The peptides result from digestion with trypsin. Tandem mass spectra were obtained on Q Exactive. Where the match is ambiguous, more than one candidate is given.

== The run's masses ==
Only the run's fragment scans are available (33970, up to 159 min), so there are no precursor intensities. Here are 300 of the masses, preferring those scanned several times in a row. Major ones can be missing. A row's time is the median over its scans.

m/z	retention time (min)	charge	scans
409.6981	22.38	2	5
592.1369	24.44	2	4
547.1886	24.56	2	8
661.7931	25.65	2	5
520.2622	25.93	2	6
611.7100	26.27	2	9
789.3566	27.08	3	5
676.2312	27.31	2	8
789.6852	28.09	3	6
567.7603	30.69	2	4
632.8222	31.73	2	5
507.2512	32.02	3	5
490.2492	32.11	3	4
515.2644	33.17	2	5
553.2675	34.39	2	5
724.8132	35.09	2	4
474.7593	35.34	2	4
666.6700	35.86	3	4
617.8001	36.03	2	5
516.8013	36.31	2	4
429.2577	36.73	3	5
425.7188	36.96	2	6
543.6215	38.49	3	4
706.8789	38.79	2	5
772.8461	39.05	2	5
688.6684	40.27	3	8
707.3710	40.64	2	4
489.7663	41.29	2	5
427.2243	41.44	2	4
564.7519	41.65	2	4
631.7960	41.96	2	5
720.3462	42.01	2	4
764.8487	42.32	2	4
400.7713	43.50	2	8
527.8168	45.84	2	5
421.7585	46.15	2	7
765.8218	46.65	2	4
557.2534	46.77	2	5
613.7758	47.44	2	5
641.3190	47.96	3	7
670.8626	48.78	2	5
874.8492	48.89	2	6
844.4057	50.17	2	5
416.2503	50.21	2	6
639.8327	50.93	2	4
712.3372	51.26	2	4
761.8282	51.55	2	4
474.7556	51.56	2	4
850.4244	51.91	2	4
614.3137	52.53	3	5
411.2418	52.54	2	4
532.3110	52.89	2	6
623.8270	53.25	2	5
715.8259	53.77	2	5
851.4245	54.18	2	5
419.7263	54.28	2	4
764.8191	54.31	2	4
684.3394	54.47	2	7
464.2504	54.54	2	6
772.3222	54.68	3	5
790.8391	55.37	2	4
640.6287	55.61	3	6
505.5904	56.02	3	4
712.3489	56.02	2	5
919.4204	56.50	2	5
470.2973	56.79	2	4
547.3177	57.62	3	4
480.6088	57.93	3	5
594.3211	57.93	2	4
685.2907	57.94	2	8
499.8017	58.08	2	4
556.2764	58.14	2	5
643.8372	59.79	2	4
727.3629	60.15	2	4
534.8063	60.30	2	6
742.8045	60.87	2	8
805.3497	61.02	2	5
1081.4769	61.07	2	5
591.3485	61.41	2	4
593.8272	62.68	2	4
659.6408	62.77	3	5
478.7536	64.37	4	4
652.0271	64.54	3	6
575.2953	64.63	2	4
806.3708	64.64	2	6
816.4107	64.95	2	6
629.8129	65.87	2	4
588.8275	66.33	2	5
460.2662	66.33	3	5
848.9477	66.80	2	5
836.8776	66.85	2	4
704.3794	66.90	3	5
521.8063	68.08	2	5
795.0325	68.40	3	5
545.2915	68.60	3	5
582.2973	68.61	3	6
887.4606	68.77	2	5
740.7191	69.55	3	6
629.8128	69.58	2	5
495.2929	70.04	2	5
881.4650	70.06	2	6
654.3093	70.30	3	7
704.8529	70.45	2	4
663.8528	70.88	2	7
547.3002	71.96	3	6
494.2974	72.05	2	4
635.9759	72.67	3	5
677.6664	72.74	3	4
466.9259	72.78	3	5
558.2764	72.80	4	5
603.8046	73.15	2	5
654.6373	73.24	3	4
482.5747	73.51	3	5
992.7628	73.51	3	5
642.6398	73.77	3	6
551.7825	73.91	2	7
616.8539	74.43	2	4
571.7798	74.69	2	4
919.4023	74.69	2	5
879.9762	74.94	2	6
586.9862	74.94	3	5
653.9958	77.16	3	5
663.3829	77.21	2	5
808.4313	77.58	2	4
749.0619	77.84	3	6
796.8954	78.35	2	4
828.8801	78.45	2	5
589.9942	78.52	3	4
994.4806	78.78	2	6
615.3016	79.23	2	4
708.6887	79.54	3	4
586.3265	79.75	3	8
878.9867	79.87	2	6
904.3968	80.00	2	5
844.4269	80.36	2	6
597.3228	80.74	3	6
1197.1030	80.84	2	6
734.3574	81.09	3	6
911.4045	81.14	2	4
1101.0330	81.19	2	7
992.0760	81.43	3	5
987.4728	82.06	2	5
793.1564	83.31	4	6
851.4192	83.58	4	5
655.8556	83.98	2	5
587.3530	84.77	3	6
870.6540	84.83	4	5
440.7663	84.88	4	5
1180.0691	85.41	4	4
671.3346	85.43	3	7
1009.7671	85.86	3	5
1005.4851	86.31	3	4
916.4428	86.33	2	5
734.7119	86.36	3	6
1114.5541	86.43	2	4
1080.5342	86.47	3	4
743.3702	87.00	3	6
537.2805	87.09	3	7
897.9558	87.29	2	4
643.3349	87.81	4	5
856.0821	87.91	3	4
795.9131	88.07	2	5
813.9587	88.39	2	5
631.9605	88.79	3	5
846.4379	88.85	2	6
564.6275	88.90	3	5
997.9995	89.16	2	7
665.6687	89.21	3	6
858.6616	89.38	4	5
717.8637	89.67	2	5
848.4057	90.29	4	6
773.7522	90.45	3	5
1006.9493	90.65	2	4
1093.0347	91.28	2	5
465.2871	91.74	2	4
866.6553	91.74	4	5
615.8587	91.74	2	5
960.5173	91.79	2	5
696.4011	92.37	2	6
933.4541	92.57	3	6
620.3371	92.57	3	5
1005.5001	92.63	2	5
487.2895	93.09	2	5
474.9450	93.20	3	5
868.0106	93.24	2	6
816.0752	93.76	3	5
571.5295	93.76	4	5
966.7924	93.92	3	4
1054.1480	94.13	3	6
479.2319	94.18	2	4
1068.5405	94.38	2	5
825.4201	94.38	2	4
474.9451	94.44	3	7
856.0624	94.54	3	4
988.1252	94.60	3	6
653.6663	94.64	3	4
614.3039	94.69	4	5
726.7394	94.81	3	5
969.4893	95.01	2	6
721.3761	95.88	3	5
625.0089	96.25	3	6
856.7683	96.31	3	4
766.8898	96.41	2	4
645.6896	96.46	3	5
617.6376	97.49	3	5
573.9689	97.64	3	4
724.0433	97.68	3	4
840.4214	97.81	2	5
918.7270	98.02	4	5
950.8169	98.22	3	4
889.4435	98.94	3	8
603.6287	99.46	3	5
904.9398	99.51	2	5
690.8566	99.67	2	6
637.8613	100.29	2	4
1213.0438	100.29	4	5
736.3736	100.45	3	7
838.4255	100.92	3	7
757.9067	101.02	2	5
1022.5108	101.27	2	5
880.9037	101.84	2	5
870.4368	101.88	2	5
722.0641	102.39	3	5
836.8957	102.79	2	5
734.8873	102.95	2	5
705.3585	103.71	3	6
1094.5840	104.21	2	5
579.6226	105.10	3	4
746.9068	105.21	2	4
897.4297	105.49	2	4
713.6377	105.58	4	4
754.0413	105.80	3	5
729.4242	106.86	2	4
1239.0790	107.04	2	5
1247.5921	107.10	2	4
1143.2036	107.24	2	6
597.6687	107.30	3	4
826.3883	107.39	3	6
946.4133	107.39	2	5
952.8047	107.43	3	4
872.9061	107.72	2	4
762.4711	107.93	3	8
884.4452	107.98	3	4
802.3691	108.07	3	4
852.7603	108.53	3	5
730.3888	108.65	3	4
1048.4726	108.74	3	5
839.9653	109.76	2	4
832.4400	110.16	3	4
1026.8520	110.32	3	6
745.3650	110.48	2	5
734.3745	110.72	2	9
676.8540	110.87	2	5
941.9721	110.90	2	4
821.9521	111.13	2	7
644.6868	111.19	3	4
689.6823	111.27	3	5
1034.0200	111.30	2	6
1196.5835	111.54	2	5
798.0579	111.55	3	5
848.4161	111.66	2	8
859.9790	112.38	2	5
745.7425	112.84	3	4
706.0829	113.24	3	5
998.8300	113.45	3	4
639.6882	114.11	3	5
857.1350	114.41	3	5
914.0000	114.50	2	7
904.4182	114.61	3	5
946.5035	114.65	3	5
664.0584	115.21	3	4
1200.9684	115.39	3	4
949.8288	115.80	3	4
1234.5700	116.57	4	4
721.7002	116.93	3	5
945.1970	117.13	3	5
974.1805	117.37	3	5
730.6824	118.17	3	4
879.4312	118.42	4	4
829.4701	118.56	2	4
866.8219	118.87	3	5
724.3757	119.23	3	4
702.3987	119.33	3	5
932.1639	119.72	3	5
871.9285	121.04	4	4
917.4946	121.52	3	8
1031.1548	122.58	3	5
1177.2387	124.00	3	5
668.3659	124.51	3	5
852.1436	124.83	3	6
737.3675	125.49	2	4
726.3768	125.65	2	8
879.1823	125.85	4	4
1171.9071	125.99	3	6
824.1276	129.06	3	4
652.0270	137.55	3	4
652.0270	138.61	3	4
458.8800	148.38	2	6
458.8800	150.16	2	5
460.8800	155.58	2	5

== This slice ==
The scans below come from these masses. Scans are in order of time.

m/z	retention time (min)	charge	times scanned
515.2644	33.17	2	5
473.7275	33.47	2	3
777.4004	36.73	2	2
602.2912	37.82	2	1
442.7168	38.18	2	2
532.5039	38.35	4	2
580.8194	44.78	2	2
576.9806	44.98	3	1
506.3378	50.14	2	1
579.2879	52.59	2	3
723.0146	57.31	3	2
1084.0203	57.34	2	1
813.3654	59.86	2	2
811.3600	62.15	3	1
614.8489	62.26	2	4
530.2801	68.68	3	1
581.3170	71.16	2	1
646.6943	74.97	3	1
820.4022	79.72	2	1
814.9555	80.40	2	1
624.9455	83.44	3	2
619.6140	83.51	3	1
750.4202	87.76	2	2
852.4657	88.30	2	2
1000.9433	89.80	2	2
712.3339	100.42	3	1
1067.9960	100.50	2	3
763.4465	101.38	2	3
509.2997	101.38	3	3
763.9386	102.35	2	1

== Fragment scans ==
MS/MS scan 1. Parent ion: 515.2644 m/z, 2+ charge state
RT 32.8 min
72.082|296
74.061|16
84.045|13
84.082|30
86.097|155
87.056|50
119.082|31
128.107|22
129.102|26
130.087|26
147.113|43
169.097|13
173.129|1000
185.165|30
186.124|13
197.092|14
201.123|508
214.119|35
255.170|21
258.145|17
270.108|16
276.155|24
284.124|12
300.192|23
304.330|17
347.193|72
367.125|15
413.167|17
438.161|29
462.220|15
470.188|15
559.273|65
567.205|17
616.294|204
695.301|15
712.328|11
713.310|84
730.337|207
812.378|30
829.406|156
Best match: SLVNGPDAEK (prob. 99%)
Interpreted peaks:
72.08	immonium V
84.05	immonium E-H2O
84.08	immonium K-NH3
86.10	immonium L/I
87.06	immonium N
129.10	y_1-H2O
130.09	y_1-NH3
147.11	y_1
173.13	a_2
186.12	internal-VN-CO
201.12	b_2
214.12	internal-VN
258.15	y_2-H2O
270.11	internal-GPD
276.16	y_2
284.12	internal-PDA
300.19	b_3
347.19	y_3
413.17	internal-PDAE
462.22	y_4
559.27	y_5
616.29	y_6
712.33	y_7-H2O
713.31	y_7-NH3
730.34	y_7
812.38	y_8-NH3
829.41	y_8

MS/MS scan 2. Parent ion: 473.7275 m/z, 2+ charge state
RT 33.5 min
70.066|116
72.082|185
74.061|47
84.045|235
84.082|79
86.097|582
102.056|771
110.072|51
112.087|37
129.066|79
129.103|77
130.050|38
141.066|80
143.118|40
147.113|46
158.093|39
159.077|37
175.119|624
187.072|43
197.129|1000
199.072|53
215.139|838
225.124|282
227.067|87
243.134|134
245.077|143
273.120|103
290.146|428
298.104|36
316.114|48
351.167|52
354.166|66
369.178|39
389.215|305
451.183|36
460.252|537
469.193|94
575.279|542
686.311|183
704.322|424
Best match: ELEDAVDR (prob. 99%)
Interpreted peaks:
72.08	immonium V
84.05	immonium E-H2O
86.10	immonium L/I
102.06	a_1
112.09	immonium R-NH3
158.09	y_1-NH3
159.08	internal-DA-CO
175.12	y_1
187.07	internal-DA
215.14	a_2
225.12	b_2-H2O
227.07	internal-ED-H2O
243.13	b_2
245.08	internal-ED
273.12	y_2-NH3
290.15	y_2
298.10	internal-EDA-H2O
316.11	internal-EDA
354.17	b_3-H2O
389.22	y_3
460.25	y_4
469.19	b_4-H2O
575.28	y_5
686.31	y_6-H2O
704.32	y_6

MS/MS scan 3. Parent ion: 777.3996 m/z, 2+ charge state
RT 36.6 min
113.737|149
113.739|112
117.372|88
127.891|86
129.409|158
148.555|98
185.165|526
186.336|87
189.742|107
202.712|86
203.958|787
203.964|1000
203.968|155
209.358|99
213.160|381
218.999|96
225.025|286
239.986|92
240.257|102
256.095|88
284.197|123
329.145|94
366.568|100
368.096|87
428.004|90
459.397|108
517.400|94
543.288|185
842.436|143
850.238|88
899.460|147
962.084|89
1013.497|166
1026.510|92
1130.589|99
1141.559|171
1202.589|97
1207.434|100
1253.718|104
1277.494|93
Best match: VIAEGANGPTTPAAER (prob. 90%)
Interpreted peaks:
185.17	a_2
213.16	b_2
284.20	b_3
329.15	internal-AEGA
543.29	y_5
842.44	y_8
899.46	y_9
1013.50	y_10
1141.56	y_12

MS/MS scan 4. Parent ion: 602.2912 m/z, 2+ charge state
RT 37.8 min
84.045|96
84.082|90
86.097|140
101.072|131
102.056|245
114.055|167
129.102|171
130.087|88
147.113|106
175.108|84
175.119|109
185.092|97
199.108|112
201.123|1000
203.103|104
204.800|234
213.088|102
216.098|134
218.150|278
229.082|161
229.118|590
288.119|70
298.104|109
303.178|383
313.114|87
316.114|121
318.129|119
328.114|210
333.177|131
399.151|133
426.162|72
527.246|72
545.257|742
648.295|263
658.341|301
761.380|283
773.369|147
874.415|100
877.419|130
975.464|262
Best match: VETTDLPDDAK (prob. 99%)
Interpreted peaks:
84.05	immonium E-H2O
84.08	immonium K-NH3
86.10	immonium L/I
102.06	immonium E
129.10	y_1-H2O
130.09	y_1-NH3
147.11	y_1
175.11	internal-TT-CO
185.09	internal-PD-CO
201.12	a_2
203.10	internal-TT
213.09	internal-PD
218.15	y_2
229.12	b_2
318.13	internal-TTD
328.11	internal-PDD
333.18	y_3
399.15	internal-PDDA
527.25	y_5-H2O
545.26	y_5
658.34	y_6
773.37	y_7
874.42	y_8
975.46	y_9

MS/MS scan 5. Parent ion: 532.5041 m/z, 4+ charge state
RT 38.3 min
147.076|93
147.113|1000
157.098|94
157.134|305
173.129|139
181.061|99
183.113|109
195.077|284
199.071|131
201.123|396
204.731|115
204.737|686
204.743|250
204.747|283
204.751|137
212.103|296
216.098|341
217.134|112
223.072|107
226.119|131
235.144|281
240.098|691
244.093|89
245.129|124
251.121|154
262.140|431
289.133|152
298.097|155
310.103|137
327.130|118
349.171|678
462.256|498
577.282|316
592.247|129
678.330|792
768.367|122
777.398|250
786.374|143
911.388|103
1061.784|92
Best match: EQSQHC[+57.0215]KPFAHVTDISDK (prob. 90%)
Interpreted peaks:
147.11	y_1
173.13	internal-VT-CO
183.11	internal-VT-H2O
201.12	internal-VT
216.10	internal-QS
217.13	internal-PF-CO
240.10	b_2-H2O
245.13	internal-PF
262.14	y_2
289.13	internal-C[+57.0215]K
298.10	internal-HC[+57.0215]
327.13	b_3-H2O
349.17	y_3
462.26	y_4
577.28	y_5
592.25	b_5-H2O
678.33	y_6
777.40	y_7

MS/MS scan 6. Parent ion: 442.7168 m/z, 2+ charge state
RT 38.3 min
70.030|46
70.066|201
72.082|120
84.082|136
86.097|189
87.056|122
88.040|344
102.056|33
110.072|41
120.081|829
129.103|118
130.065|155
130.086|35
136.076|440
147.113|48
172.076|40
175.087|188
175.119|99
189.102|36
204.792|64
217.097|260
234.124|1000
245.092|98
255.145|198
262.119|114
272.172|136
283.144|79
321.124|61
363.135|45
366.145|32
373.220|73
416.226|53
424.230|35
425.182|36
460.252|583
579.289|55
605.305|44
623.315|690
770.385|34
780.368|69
Best match: NFYSTPR (prob. 99%)
Interpreted peaks:
70.07	immonium P
87.06	a_1
120.08	immonium F
136.08	immonium Y
175.12	y_1
234.12	a_2
245.09	b_2-NH3
255.15	y_2-NH3
262.12	b_2
272.17	y_2
373.22	y_3
425.18	b_3
460.25	y_4
605.31	y_5-H2O
623.32	y_5
770.39	y_6

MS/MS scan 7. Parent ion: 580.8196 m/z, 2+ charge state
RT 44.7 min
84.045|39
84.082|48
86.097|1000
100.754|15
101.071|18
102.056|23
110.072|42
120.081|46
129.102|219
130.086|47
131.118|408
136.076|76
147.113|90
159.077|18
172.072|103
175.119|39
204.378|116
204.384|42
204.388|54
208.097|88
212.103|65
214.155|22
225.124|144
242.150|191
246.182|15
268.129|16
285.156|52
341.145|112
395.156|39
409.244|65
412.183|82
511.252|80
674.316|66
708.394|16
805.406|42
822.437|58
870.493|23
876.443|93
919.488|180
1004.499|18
Best match: LQPNEAVYVK (prob. 99%)
Interpreted peaks:
84.05	immonium E-H2O
84.08	immonium K-NH3
86.10	immonium L/I
101.07	immonium Q
102.06	immonium E
129.10	y_1-H2O
130.09	y_1-NH3
136.08	immonium Y
147.11	y_1
212.10	internal-PN
214.16	a_2
225.12	b_2-NH3
242.15	b_2
246.18	y_2
341.15	internal-PNE
409.24	y_3
412.18	internal-PNEA
511.25	internal-PNEAV
674.32	internal-PNEAVY
708.39	y_6
805.41	y_7-NH3
822.44	y_7
919.49	y_8

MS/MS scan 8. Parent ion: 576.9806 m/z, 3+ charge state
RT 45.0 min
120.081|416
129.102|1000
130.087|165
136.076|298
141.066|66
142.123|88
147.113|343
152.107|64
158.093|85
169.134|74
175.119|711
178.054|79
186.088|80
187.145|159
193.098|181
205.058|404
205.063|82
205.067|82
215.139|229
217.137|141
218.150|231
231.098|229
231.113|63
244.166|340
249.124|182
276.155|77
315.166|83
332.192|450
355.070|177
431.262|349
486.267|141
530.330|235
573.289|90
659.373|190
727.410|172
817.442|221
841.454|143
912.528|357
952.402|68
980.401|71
Best match: LTDRIQNAGTEVVNAK (prob. 99%)
Interpreted peaks:
129.10	y_1-H2O
130.09	y_1-NH3
147.11	y_1
187.15	a_2
215.14	b_2
218.15	y_2
315.17	y_3-NH3
332.19	y_3
431.26	y_4
486.27	b_4
530.33	y_5
659.37	y_6
727.41	b_6
817.44	y_8
841.45	b_7

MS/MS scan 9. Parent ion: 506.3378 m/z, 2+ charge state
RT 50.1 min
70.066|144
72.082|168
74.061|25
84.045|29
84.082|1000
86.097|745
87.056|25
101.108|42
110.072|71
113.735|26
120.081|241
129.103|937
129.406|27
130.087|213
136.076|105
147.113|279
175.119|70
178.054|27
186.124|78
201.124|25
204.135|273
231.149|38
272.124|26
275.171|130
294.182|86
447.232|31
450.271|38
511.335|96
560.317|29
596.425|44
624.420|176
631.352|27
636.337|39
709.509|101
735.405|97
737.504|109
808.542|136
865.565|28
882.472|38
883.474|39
Best match: R[+14.0157]QLIVLAGK (prob. 40%)
Interpreted peaks:
72.08	immonium V
84.05	immonium Q-NH3
84.08	immonium K-NH3
86.10	immonium L/I
101.11	immonium K
129.10	y_1-H2O
130.09	y_1-NH3
147.11	y_1
186.12	y_2-H2O
204.14	y_2
275.17	y_3
596.43	a_5
624.42	b_5
709.51	a_6
737.50	b_6
808.54	b_7
865.57	b_8

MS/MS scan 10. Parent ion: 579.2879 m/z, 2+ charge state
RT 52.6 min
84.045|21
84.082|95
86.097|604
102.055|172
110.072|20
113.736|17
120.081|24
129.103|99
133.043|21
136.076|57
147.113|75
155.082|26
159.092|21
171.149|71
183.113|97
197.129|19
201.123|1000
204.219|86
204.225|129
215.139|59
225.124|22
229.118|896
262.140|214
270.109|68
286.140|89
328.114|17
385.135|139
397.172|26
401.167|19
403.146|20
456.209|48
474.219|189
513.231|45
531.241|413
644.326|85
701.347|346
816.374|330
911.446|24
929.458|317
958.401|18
Best match: VEIDGLGPDDK (prob. 99%)
Interpreted peaks:
84.05	immonium E-H2O
84.08	immonium K-NH3
86.10	immonium L/I
102.06	immonium E
129.10	y_1-H2O
147.11	y_1
155.08	internal-GP
201.12	a_2
229.12	b_2
262.14	y_2
270.11	internal-GPD
286.14	internal-IDG
328.11	internal-PDD
385.14	internal-GPDD
456.21	y_4-H2O
474.22	y_4
513.23	y_5-H2O
531.24	y_5
644.33	y_6
701.35	y_7
816.37	y_8
911.45	y_9-H2O
929.46	y_9

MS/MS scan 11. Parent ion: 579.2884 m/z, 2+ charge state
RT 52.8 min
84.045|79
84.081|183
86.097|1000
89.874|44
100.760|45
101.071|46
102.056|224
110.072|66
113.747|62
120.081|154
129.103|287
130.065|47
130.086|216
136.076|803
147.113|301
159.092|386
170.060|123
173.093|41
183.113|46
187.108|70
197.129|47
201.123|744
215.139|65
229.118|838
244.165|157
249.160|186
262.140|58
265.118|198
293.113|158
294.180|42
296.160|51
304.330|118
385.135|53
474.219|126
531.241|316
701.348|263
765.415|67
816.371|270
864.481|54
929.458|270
The same precursor as scan 10 and at about the same time. Shared peaks include scan 10's b_2, y_1, y_2, y_4, y_5, y_7, y_8 and y_9.
Best match: VEIDGLGPDDK (prob. 99%)
Interpreted peaks:
84.05	immonium E-H2O
84.08	immonium K-NH3
86.10	immonium L/I
102.06	immonium E
129.10	y_1-H2O
130.09	y_1-NH3
147.11	y_1
201.12	a_2
229.12	b_2
262.14	y_2
385.14	internal-GPDD
474.22	y_4
531.24	y_5
701.35	y_7
816.37	y_8
929.46	y_9

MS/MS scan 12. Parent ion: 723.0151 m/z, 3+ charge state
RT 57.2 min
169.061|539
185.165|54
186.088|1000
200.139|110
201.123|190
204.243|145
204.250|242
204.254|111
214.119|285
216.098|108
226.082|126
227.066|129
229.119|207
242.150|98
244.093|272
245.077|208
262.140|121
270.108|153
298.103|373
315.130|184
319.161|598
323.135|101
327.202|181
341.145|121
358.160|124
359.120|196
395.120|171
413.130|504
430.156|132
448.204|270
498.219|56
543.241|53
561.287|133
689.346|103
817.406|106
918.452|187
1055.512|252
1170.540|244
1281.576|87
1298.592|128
Best match: ANEDIVNLQDHTQQLEGDK (prob. 99%)
Interpreted peaks:
169.06	b_2-NH3
186.09	b_2
201.12	internal-DI-CO
214.12	internal-VN
216.10	internal-NE-CO
226.08	internal-NE-H2O
227.07	internal-ED-H2O
229.12	internal-DI
242.15	internal-LQ
244.09	internal-NE
245.08	internal-ED
262.14	y_2
298.10	b_3-NH3
315.13	b_3
319.16	y_3
327.20	internal-IVN
358.16	internal-EDI
359.12	internal-NED
413.13	b_4-NH3
430.16	b_4
448.20	y_4
543.24	b_5
561.29	y_5
689.35	y_6
817.41	y_7
918.45	y_8
1055.51	y_9
1170.54	y_10
1281.58	y_11-NH3
1298.59	y_11

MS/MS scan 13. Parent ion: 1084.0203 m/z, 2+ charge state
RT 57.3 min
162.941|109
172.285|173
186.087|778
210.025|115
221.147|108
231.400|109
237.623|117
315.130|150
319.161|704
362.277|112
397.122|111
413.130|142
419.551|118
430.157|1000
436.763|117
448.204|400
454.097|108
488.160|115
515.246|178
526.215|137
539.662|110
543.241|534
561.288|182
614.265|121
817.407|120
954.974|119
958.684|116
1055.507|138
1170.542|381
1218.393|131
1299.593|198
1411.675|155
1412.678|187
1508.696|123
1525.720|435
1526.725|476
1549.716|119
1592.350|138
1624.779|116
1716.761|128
Same neutral mass as scan 12, at another charge and at about the same time. Recurring here: that scan's b_4, b_5, y_3, y_4, y_5, y_7, y_9 and y_10.
Best match: ANEDIVNLQDHTQQLEGDK (prob. 99%)
Interpreted peaks:
186.09	b_2
315.13	b_3
319.16	y_3
413.13	b_4-NH3
430.16	b_4
448.20	y_4
515.25	a_5
526.22	b_5-NH3
543.24	b_5
561.29	y_5
817.41	y_7
1055.51	y_9
1170.54	y_10
1411.68	y_12
1412.68	y_12 isotope
1508.70	y_13-NH3
1525.72	y_13
1526.73	y_13 isotope
1624.78	y_14

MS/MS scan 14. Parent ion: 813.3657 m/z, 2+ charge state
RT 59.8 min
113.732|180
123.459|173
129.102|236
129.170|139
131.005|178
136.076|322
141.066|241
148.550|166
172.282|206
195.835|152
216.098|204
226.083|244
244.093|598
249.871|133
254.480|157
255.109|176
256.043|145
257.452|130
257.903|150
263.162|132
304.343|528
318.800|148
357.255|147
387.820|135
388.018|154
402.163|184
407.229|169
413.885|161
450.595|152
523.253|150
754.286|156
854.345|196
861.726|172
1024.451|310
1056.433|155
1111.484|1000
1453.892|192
Best match: GTNELSGLC[+57.0215]GNFNDK (prob. 90%)
Interpreted peaks:
129.10	y_1-H2O
141.07	b_2-H2O
255.11	b_3-H2O
402.16	b_4
523.25	y_4
854.35	y_7
1024.45	y_9
1111.48	y_10

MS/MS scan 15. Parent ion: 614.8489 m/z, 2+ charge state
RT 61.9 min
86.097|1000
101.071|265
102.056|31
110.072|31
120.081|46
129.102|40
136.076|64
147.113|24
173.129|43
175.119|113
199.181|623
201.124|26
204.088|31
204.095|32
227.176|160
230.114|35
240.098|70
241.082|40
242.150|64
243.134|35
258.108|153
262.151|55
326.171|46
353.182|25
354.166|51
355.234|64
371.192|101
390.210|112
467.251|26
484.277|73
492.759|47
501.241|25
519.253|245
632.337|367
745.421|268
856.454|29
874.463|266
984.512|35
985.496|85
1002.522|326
Best match: LIQEIIEQSR (prob. 99%)
Interpreted peaks:
86.10	immonium L/I
101.07	immonium Q
102.06	immonium E
175.12	y_1
199.18	a_2
227.18	b_2
230.11	internal-QE-CO
240.10	internal-QE-H2O
242.15	internal-IQ
243.13	internal-EI
258.11	internal-QE
262.15	y_2
353.18	internal-IQE-H2O
355.23	b_3
371.19	internal-IQE
390.21	y_3
467.25	b_4-NH3
484.28	b_4
492.76	y_8-H2O(2+)
501.24	y_4-H2O
519.25	y_4
632.34	y_5
745.42	y_6
856.45	y_7-H2O
874.46	y_7
984.51	y_8-H2O
985.50	y_8-NH3
1002.52	y_8

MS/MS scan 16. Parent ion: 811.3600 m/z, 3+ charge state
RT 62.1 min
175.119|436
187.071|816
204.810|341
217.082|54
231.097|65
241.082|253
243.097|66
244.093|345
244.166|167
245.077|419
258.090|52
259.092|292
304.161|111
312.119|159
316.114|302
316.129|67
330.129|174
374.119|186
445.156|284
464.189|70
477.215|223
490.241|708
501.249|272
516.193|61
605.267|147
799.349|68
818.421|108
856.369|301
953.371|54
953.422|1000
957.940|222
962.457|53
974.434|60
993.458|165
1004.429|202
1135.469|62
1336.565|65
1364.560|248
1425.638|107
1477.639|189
Best match: ADEEAFVSDRDELPGGHDWER via the M+2 peak (prob. 99%)
Interpreted peaks:
175.12	y_1
187.07	b_2
217.08	internal-DE-CO
231.10	internal-EE-CO
241.08	internal-EE-H2O
245.08	internal-DE
259.09	internal-EE
304.16	y_2
312.12	internal-EEA-H2O
316.11	b_3
316.13	internal-WE
330.13	internal-EEA
374.12	internal-DEE
445.16	b_4
464.19	internal-PGGHD
477.22	y_8(2+)
490.24	y_3
516.19	b_5
605.27	y_4
799.35	y_6
856.37	y_7
953.42	y_8
957.94	y_16(2+)
993.46	y_17(2+)
1336.57	a_12
1364.56	b_12
1477.64	b_13

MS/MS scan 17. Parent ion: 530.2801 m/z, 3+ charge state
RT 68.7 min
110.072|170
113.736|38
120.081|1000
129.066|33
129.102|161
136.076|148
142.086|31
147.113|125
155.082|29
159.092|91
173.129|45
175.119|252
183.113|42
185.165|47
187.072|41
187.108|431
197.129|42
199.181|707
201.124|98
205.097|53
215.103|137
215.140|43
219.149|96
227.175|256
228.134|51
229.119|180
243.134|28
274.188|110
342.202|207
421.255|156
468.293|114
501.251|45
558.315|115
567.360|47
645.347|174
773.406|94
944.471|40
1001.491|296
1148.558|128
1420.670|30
Best match: ILDVFGGNQSHFVR (prob. 99%)
Interpreted peaks:
110.07	immonium H
120.08	immonium F
175.12	y_1
187.11	internal-DV-CO
199.18	a_2
201.12	internal-LD-CO
205.10	internal-FG
215.10	internal-DV
227.18	b_2
229.12	internal-LD
274.19	y_2
342.20	b_3
421.26	y_3
501.25	y_9(2+)
558.32	y_4
645.35	y_5
773.41	y_6
1001.49	y_9
1148.56	y_10

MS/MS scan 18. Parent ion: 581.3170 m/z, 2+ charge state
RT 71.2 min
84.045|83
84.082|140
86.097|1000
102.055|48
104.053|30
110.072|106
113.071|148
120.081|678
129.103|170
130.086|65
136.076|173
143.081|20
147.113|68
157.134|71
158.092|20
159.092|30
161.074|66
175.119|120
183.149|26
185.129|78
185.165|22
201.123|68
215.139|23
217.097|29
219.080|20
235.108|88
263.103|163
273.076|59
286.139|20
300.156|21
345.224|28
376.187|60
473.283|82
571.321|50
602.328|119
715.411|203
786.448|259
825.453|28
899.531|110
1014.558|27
Best match: FDIALEQGLR (prob. 99%)
Interpreted peaks:
84.05	immonium E-H2O
86.10	immonium L/I
102.06	immonium E
120.08	immonium F
157.13	internal-IA-CO
158.09	y_1-NH3
175.12	y_1
185.13	internal-IA
235.11	a_2
263.10	b_2
300.16	internal-DIA
345.22	y_3
376.19	b_3
473.28	y_4
602.33	y_5
715.41	y_6
786.45	y_7
899.53	y_8
1014.56	y_9

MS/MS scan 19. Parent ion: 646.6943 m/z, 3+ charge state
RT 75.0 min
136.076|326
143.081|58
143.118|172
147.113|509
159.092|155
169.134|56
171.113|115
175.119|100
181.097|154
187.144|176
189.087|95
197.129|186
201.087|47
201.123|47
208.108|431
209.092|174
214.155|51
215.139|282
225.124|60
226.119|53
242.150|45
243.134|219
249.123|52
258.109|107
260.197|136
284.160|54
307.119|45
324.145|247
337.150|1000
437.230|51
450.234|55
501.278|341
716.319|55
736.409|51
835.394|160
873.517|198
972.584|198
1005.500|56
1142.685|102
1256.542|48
Best match: QPQLEAEGLVNLRETLK (prob. 90%)
Interpreted peaks:
143.12	internal-GL-CO
147.11	y_1
171.11	internal-GL
187.14	internal-TL-CO
197.13	internal-TL-H2O
201.09	internal-EA
208.11	b_2-H2O
209.09	b_2-NH3
214.16	internal-QL-CO
215.14	internal-TL
225.12	internal-LE-H2O
226.12	b_2
242.15	internal-QL
243.13	internal-LE
258.11	internal-AEG
260.20	y_2
337.15	b_3-NH3
450.23	b_4-NH3
736.41	y_13(2+)
835.39	b_8-H2O
873.52	y_7
972.58	y_8
1142.69	y_10

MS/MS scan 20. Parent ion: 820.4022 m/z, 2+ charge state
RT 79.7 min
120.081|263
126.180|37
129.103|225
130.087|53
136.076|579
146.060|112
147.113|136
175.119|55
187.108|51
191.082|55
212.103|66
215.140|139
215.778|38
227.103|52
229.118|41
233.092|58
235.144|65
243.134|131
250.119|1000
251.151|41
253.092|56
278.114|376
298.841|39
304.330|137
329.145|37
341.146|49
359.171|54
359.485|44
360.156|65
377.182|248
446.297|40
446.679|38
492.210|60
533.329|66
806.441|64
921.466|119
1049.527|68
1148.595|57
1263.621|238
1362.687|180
Best match: NYVDVQDSWSSVLK (prob. 99%)
Interpreted peaks:
129.10	y_1-H2O
130.09	y_1-NH3
136.08	immonium Y
147.11	y_1
187.11	internal-SV
250.12	a_2
278.11	b_2
359.17	b_3-H2O
360.16	b_3-NH3
377.18	b_3
446.30	y_4
492.21	b_4
533.33	y_5
806.44	y_7
921.47	y_8
1049.53	y_9
1148.60	y_10
1263.62	y_11
1362.69	y_12

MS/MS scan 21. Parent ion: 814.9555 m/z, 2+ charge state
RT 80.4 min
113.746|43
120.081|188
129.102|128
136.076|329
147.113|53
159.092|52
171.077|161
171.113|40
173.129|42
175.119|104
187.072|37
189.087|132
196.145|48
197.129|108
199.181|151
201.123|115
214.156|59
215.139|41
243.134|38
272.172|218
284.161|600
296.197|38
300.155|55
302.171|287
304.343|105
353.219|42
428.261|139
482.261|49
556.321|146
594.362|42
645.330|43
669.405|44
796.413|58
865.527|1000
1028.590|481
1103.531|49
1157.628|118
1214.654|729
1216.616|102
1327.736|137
Best match: TSLLGQ[+0.9840]YPVIQGVPR (prob. 99%)
Interpreted peaks:
136.08	immonium Y
171.08	b_2-H2O
171.11	internal-LG
173.13	internal-SL-CO
175.12	y_1
187.07	internal-GQ[+0.9840]
189.09	b_2
197.13	internal-PV
201.12	internal-SL
272.17	y_2
284.16	b_3-H2O
300.16	internal-LGQ[+0.9840]
302.17	b_3
428.26	y_4
556.32	y_5
594.36	internal-PVIQGV
669.41	y_6
865.53	y_8
1028.59	y_9
1157.63	y_10
1214.65	y_11
1327.74	y_12

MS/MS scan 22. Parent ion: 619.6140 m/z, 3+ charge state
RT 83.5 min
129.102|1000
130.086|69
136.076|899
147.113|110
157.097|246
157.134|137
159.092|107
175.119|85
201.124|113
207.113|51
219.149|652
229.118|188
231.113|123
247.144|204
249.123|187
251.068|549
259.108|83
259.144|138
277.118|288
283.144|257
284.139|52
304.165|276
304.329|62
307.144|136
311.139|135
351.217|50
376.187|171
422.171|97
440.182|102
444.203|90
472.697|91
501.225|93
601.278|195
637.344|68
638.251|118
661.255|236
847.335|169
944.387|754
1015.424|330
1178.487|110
Best match: GVFVEFYAPWC[+57.0215]GHC[+57.0215]K (prob. 99%)
Interpreted peaks:
129.10	a_2
130.09	y_1-NH3
136.08	immonium Y
147.11	y_1
157.10	b_2
159.09	immonium W
201.12	internal-VE-CO
219.15	internal-VF-CO
229.12	internal-VE
247.14	internal-VF
249.12	internal-EF-CO
259.11	internal-EF-H2O
277.12	internal-EF
283.14	internal-FY-CO
284.14	internal-PW
304.17	b_3
307.14	y_2
311.14	internal-FY
376.19	internal-FVE
422.17	internal-EFY-H2O
440.18	internal-EFY
444.20	y_3
472.70	y_7(2+)
501.23	y_4
638.25	internal-PWC[+57.0215]GH
661.26	y_5
847.34	y_6
944.39	y_7
1015.42	y_8
1178.49	y_9

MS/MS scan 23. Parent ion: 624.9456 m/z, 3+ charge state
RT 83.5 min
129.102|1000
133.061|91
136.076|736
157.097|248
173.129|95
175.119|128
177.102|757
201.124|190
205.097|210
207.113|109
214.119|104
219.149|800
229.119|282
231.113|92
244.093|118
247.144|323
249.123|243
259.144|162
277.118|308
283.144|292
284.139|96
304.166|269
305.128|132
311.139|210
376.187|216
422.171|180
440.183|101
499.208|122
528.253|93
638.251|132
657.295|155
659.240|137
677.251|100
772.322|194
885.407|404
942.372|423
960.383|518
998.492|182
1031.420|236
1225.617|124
Best match: GVFVEFYAPWC[+57.0215]GH[+15.9949]C[+57.0215]K (prob. 35%)
Interpreted peaks:
129.10	a_2
136.08	immonium Y
157.10	b_2
304.17	b_3
376.19	internal-FVE
422.17	internal-EFY-H2O
440.18	internal-EFY
499.21	y_4-H2O
677.25	y_5
960.38	y_7
1031.42	y_8

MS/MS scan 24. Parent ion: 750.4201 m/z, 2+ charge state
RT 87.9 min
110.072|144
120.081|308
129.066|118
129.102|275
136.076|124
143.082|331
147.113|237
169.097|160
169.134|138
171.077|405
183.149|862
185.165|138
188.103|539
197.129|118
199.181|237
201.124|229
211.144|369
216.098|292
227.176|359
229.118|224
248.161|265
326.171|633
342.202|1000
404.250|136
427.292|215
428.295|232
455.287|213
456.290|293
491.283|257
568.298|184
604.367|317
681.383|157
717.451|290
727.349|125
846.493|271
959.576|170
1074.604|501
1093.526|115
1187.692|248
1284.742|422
Best match: NTPLDLEILSGVTK (prob. 99%)
Interpreted peaks:
129.10	y_1-H2O
147.11	y_1
188.10	a_2
216.10	b_2
248.16	y_2
326.17	internal-PLD
342.20	internal-LDL
404.25	y_4
491.28	y_5
568.30	internal-PLDLE
604.37	y_6
681.38	internal-PLDLEI
717.45	y_7
846.49	y_8
959.58	y_9
1074.60	y_10
1187.69	y_11
1284.74	y_12

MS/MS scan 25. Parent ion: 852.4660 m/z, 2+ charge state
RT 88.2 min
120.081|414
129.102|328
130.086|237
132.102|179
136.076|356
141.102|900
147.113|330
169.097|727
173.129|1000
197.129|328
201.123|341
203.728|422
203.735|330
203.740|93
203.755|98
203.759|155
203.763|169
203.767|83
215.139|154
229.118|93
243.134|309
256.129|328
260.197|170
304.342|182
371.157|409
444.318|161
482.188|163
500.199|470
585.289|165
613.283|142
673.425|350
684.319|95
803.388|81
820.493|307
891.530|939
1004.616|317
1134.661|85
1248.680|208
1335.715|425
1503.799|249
Best match: TVPASDEIAFTQALLK (prob. 99%)
Interpreted peaks:
120.08	immonium F
129.10	y_1-H2O
130.09	y_1-NH3
141.10	internal-PA-CO
147.11	y_1
169.10	internal-PA
173.13	a_2
197.13	internal-VP
201.12	b_2
215.14	internal-EI-CO
243.13	internal-EI
256.13	internal-PAS
260.20	y_2
371.16	internal-PASD
444.32	y_4
500.20	internal-PASDE
613.28	internal-PASDEI
673.43	y_6
820.49	y_7
891.53	y_8
1004.62	y_9
1248.68	y_11
1335.72	y_12
1503.80	y_14

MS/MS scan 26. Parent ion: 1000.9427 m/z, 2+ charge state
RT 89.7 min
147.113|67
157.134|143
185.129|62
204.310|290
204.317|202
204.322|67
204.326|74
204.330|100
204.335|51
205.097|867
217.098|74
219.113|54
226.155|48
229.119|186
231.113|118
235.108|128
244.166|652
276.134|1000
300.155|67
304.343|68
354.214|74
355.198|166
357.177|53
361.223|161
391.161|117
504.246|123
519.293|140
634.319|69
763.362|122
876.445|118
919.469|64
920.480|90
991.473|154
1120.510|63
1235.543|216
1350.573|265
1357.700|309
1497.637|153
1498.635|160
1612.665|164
Best match: FGALN[+0.9840]FDDEDLEDFQPK (prob. 99%)
Interpreted peaks:
147.11	y_1
157.13	internal-AL-CO
185.13	internal-AL
205.10	b_2
226.16	y_2-H2O
229.12	internal-LN[+0.9840]
244.17	y_2
276.13	b_3
300.16	internal-ALN[+0.9840]
354.21	y_3-H2O
355.20	y_3-NH3
357.18	internal-GALN[+0.9840]
391.16	internal-DFQ
504.25	b_5
519.29	y_4
634.32	y_5
763.36	y_6
876.45	y_7
991.47	y_8
1120.51	y_9
1235.54	y_10
1350.57	y_11
1497.64	y_12
1498.64	y_12 isotope
1612.67	y_13

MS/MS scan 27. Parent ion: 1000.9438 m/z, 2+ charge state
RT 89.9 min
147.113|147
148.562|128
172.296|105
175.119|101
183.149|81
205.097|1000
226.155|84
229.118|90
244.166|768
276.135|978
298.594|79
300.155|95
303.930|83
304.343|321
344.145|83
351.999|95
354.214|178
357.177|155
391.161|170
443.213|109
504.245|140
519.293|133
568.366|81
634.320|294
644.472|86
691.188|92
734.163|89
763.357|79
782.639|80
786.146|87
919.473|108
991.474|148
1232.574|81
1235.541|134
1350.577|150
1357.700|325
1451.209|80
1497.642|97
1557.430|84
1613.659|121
Same precursor as scan 26 and at about the same time. Recurring here: scan 26's y_2, y_4, y_5, y_6, y_8, y_10, y_11 and y_12.
Best match: FGALN[+0.9840]FDDEDLEDFQPK (prob. 90%)
Interpreted peaks:
147.11	y_1
205.10	b_2
226.16	y_2-H2O
229.12	internal-LN[+0.9840]
244.17	y_2
276.14	b_3
300.16	internal-ALN[+0.9840]
354.21	y_3-H2O
357.18	internal-GALN[+0.9840]
391.16	internal-DFQ
504.25	b_5
519.29	y_4
634.32	y_5
763.36	y_6
991.47	y_8
1235.54	y_10
1350.58	y_11
1497.64	y_12

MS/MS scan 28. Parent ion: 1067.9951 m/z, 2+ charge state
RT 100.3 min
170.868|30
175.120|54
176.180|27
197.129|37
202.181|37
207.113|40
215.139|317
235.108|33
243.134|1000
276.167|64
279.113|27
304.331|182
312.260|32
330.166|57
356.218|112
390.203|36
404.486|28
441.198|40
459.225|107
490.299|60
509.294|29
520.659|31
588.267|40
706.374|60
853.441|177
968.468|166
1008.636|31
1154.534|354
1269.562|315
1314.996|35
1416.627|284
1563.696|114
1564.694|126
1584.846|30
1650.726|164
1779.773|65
Best match: IEIESFFDGEDFSETLTR (prob. 99%)
Interpreted peaks:
175.12	y_1
207.11	internal-SF-CO
215.14	a_2
235.11	internal-SF
243.13	b_2
276.17	y_2
330.17	internal-IES
356.22	b_3
490.30	y_4
706.37	y_6
853.44	y_7
968.47	y_8
1154.53	y_10
1269.56	y_11
1416.63	y_12
1563.70	y_13
1564.69	y_13 isotope
1650.73	y_14
1779.77	y_15

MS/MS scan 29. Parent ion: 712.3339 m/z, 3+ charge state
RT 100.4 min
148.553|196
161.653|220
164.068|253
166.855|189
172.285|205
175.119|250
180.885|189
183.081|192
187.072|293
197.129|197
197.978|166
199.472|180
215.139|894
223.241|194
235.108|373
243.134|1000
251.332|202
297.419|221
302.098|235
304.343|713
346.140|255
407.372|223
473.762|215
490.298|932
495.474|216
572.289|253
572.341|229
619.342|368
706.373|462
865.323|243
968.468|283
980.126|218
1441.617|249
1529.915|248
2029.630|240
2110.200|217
The same neutral mass as scan 28, in a different charge state and at about the same time. The peaks in common include scan 28's b_2, y_1, y_4, y_6 and y_8.
Best match: IEIESFFDGEDFSETLTR (prob. 90%)
Interpreted peaks:
175.12	y_1
215.14	a_2
243.13	b_2
302.10	internal-DGE
490.30	y_4
572.29	b_5
619.34	y_5
706.37	y_6
968.47	y_8

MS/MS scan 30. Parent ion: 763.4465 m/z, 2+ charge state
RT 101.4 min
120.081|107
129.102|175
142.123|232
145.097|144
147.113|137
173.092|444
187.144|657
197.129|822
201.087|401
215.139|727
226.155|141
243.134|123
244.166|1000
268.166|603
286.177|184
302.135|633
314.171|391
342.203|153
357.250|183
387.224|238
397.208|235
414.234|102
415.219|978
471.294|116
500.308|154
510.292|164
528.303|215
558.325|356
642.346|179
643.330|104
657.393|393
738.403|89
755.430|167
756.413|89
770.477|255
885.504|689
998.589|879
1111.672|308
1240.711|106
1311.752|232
Best match: ITAEILDIVSNLPK (prob. 99%)
Interpreted peaks:
129.10	y_1-H2O
145.10	internal-TA-CO
147.11	y_1
173.09	internal-TA
187.14	a_2
197.13	b_2-H2O
201.09	internal-AE
215.14	b_2
226.16	y_2-H2O
243.13	internal-EI
244.17	y_2
268.17	b_3-H2O
286.18	b_3
302.14	internal-TAE
314.17	internal-AEI
342.20	internal-ILD
357.25	y_3
387.22	a_4
397.21	b_4-H2O
414.23	internal-IVSN
415.22	b_4
471.29	y_4
500.31	a_5
510.29	b_5-H2O
528.30	b_5
558.33	y_5
657.39	y_6
738.40	b_7-H2O
756.41	b_7
770.48	y_7
885.50	y_8
998.59	y_9
1111.67	y_10
1240.71	y_11
1311.75	y_12

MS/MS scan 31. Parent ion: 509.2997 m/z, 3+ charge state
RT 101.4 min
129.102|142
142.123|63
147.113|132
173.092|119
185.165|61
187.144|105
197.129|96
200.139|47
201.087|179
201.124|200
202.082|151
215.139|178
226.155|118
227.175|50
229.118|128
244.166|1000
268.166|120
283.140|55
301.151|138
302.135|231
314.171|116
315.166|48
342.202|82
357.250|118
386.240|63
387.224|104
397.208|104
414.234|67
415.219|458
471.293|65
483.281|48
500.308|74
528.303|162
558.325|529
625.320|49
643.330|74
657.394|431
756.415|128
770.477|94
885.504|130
Same neutral mass as scan 30, in a different charge state and at about the same time. Recurring here: that scan's y_1, y_2, y_3, y_4, y_5, y_6, y_7 and y_8.
Best match: ITAEILDIVSNLPK (prob. 99%)
Interpreted peaks:
129.10	y_1-H2O
147.11	y_1
173.09	internal-TA
187.14	a_2
197.13	b_2-H2O
201.09	internal-AE
201.12	internal-LD-CO
202.08	internal-SN
215.14	b_2
226.16	y_2-H2O
227.18	internal-IL
229.12	internal-LD
244.17	y_2
268.17	b_3-H2O
283.14	internal-VSN-H2O
301.15	internal-VSN
302.14	internal-TAE
314.17	internal-AEI
315.17	internal-SNL
342.20	internal-ILD
357.25	y_3
387.22	a_4
397.21	b_4-H2O
414.23	internal-IVSN
415.22	b_4
471.29	y_4
500.31	a_5
528.30	b_5
558.33	y_5
657.39	y_6
756.42	b_7
770.48	y_7
885.50	y_8

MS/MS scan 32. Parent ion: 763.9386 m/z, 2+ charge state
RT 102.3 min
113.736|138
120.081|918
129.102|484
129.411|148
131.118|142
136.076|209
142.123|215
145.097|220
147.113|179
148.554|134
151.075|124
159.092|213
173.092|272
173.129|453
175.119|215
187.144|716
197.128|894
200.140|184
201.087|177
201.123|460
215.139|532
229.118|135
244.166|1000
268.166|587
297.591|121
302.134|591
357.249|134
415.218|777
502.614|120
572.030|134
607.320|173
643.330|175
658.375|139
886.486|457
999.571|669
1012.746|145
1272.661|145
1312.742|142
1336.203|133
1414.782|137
Compared with scan 30, this peptide measures about 0.98 Da heavier. Shared peaks include scan 30's b_2, b_4, y_1, y_2 and y_3. Shifted by that mass: scan 30's y_6 to 658.38, y_8 to 886.49, y_9 to 999.57, y_12 to 1312.74.
Best match: ITAEILDIVSN[+0.9840]LPK (prob. 95%)
Interpreted peaks:
129.10	y_1-H2O
145.10	internal-TA-CO
147.11	y_1
173.09	internal-TA
187.14	a_2
197.13	b_2-H2O
201.09	internal-AE
201.12	internal-LD-CO
215.14	b_2
229.12	internal-LD
244.17	y_2
268.17	b_3-H2O
302.13	internal-TAE
357.25	y_3
415.22	b_4
658.38	y_6
886.49	y_8
999.57	y_9
1312.74	y_12

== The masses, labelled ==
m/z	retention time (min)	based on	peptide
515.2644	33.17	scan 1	SLVNGPDAEK
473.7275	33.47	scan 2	ELEDAVDR
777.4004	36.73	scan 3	VIAEGANGPTTPAAER
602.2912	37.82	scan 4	VETTDLPDDAK
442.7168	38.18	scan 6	NFYSTPR
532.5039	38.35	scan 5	EQSQHC[+57.0215]KPFAHVTDISDK
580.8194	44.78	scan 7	LQPNEAVYVK
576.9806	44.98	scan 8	LTDRIQNAGTEVVNAK
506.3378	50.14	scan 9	R[+14.0157]QLIVLAGK (only a guess)
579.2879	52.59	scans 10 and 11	VEIDGLGPDDK
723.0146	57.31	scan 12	ANEDIVNLQDHTQQLEGDK
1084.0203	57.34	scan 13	ANEDIVNLQDHTQQLEGDK
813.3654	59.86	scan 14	GTNELSGLC[+57.0215]GNFNDK
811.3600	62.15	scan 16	ADEEAFVSDRDELPGGHDWER via the M+2 peak
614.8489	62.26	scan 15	LIQEIIEQSR
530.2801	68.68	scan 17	ILDVFGGNQSHFVR
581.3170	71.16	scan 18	FDIALEQGLR
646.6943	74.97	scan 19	QPQLEAEGLVNLRETLK
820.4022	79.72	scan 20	NYVDVQDSWSSVLK
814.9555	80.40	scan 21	TSLLGQ[+0.9840]YPVIQGVPR
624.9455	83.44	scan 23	GVFVEFYAPWC[+57.0215]GH[+15.9949]C[+57.0215]K (only a guess)
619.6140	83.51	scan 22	GVFVEFYAPWC[+57.0215]GHC[+57.0215]K
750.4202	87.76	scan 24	NTPLDLEILSGVTK
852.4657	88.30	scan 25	TVPASDEIAFTQALLK
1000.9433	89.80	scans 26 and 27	FGALN[+0.9840]FDDEDLEDFQPK
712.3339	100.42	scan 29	IEIESFFDGEDFSETLTR
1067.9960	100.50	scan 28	IEIESFFDGEDFSETLTR
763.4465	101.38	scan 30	ITAEILDIVSNLPK
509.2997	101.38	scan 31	ITAEILDIVSNLPK
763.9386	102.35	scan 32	ITAEILDIVSN[+0.9840]LPK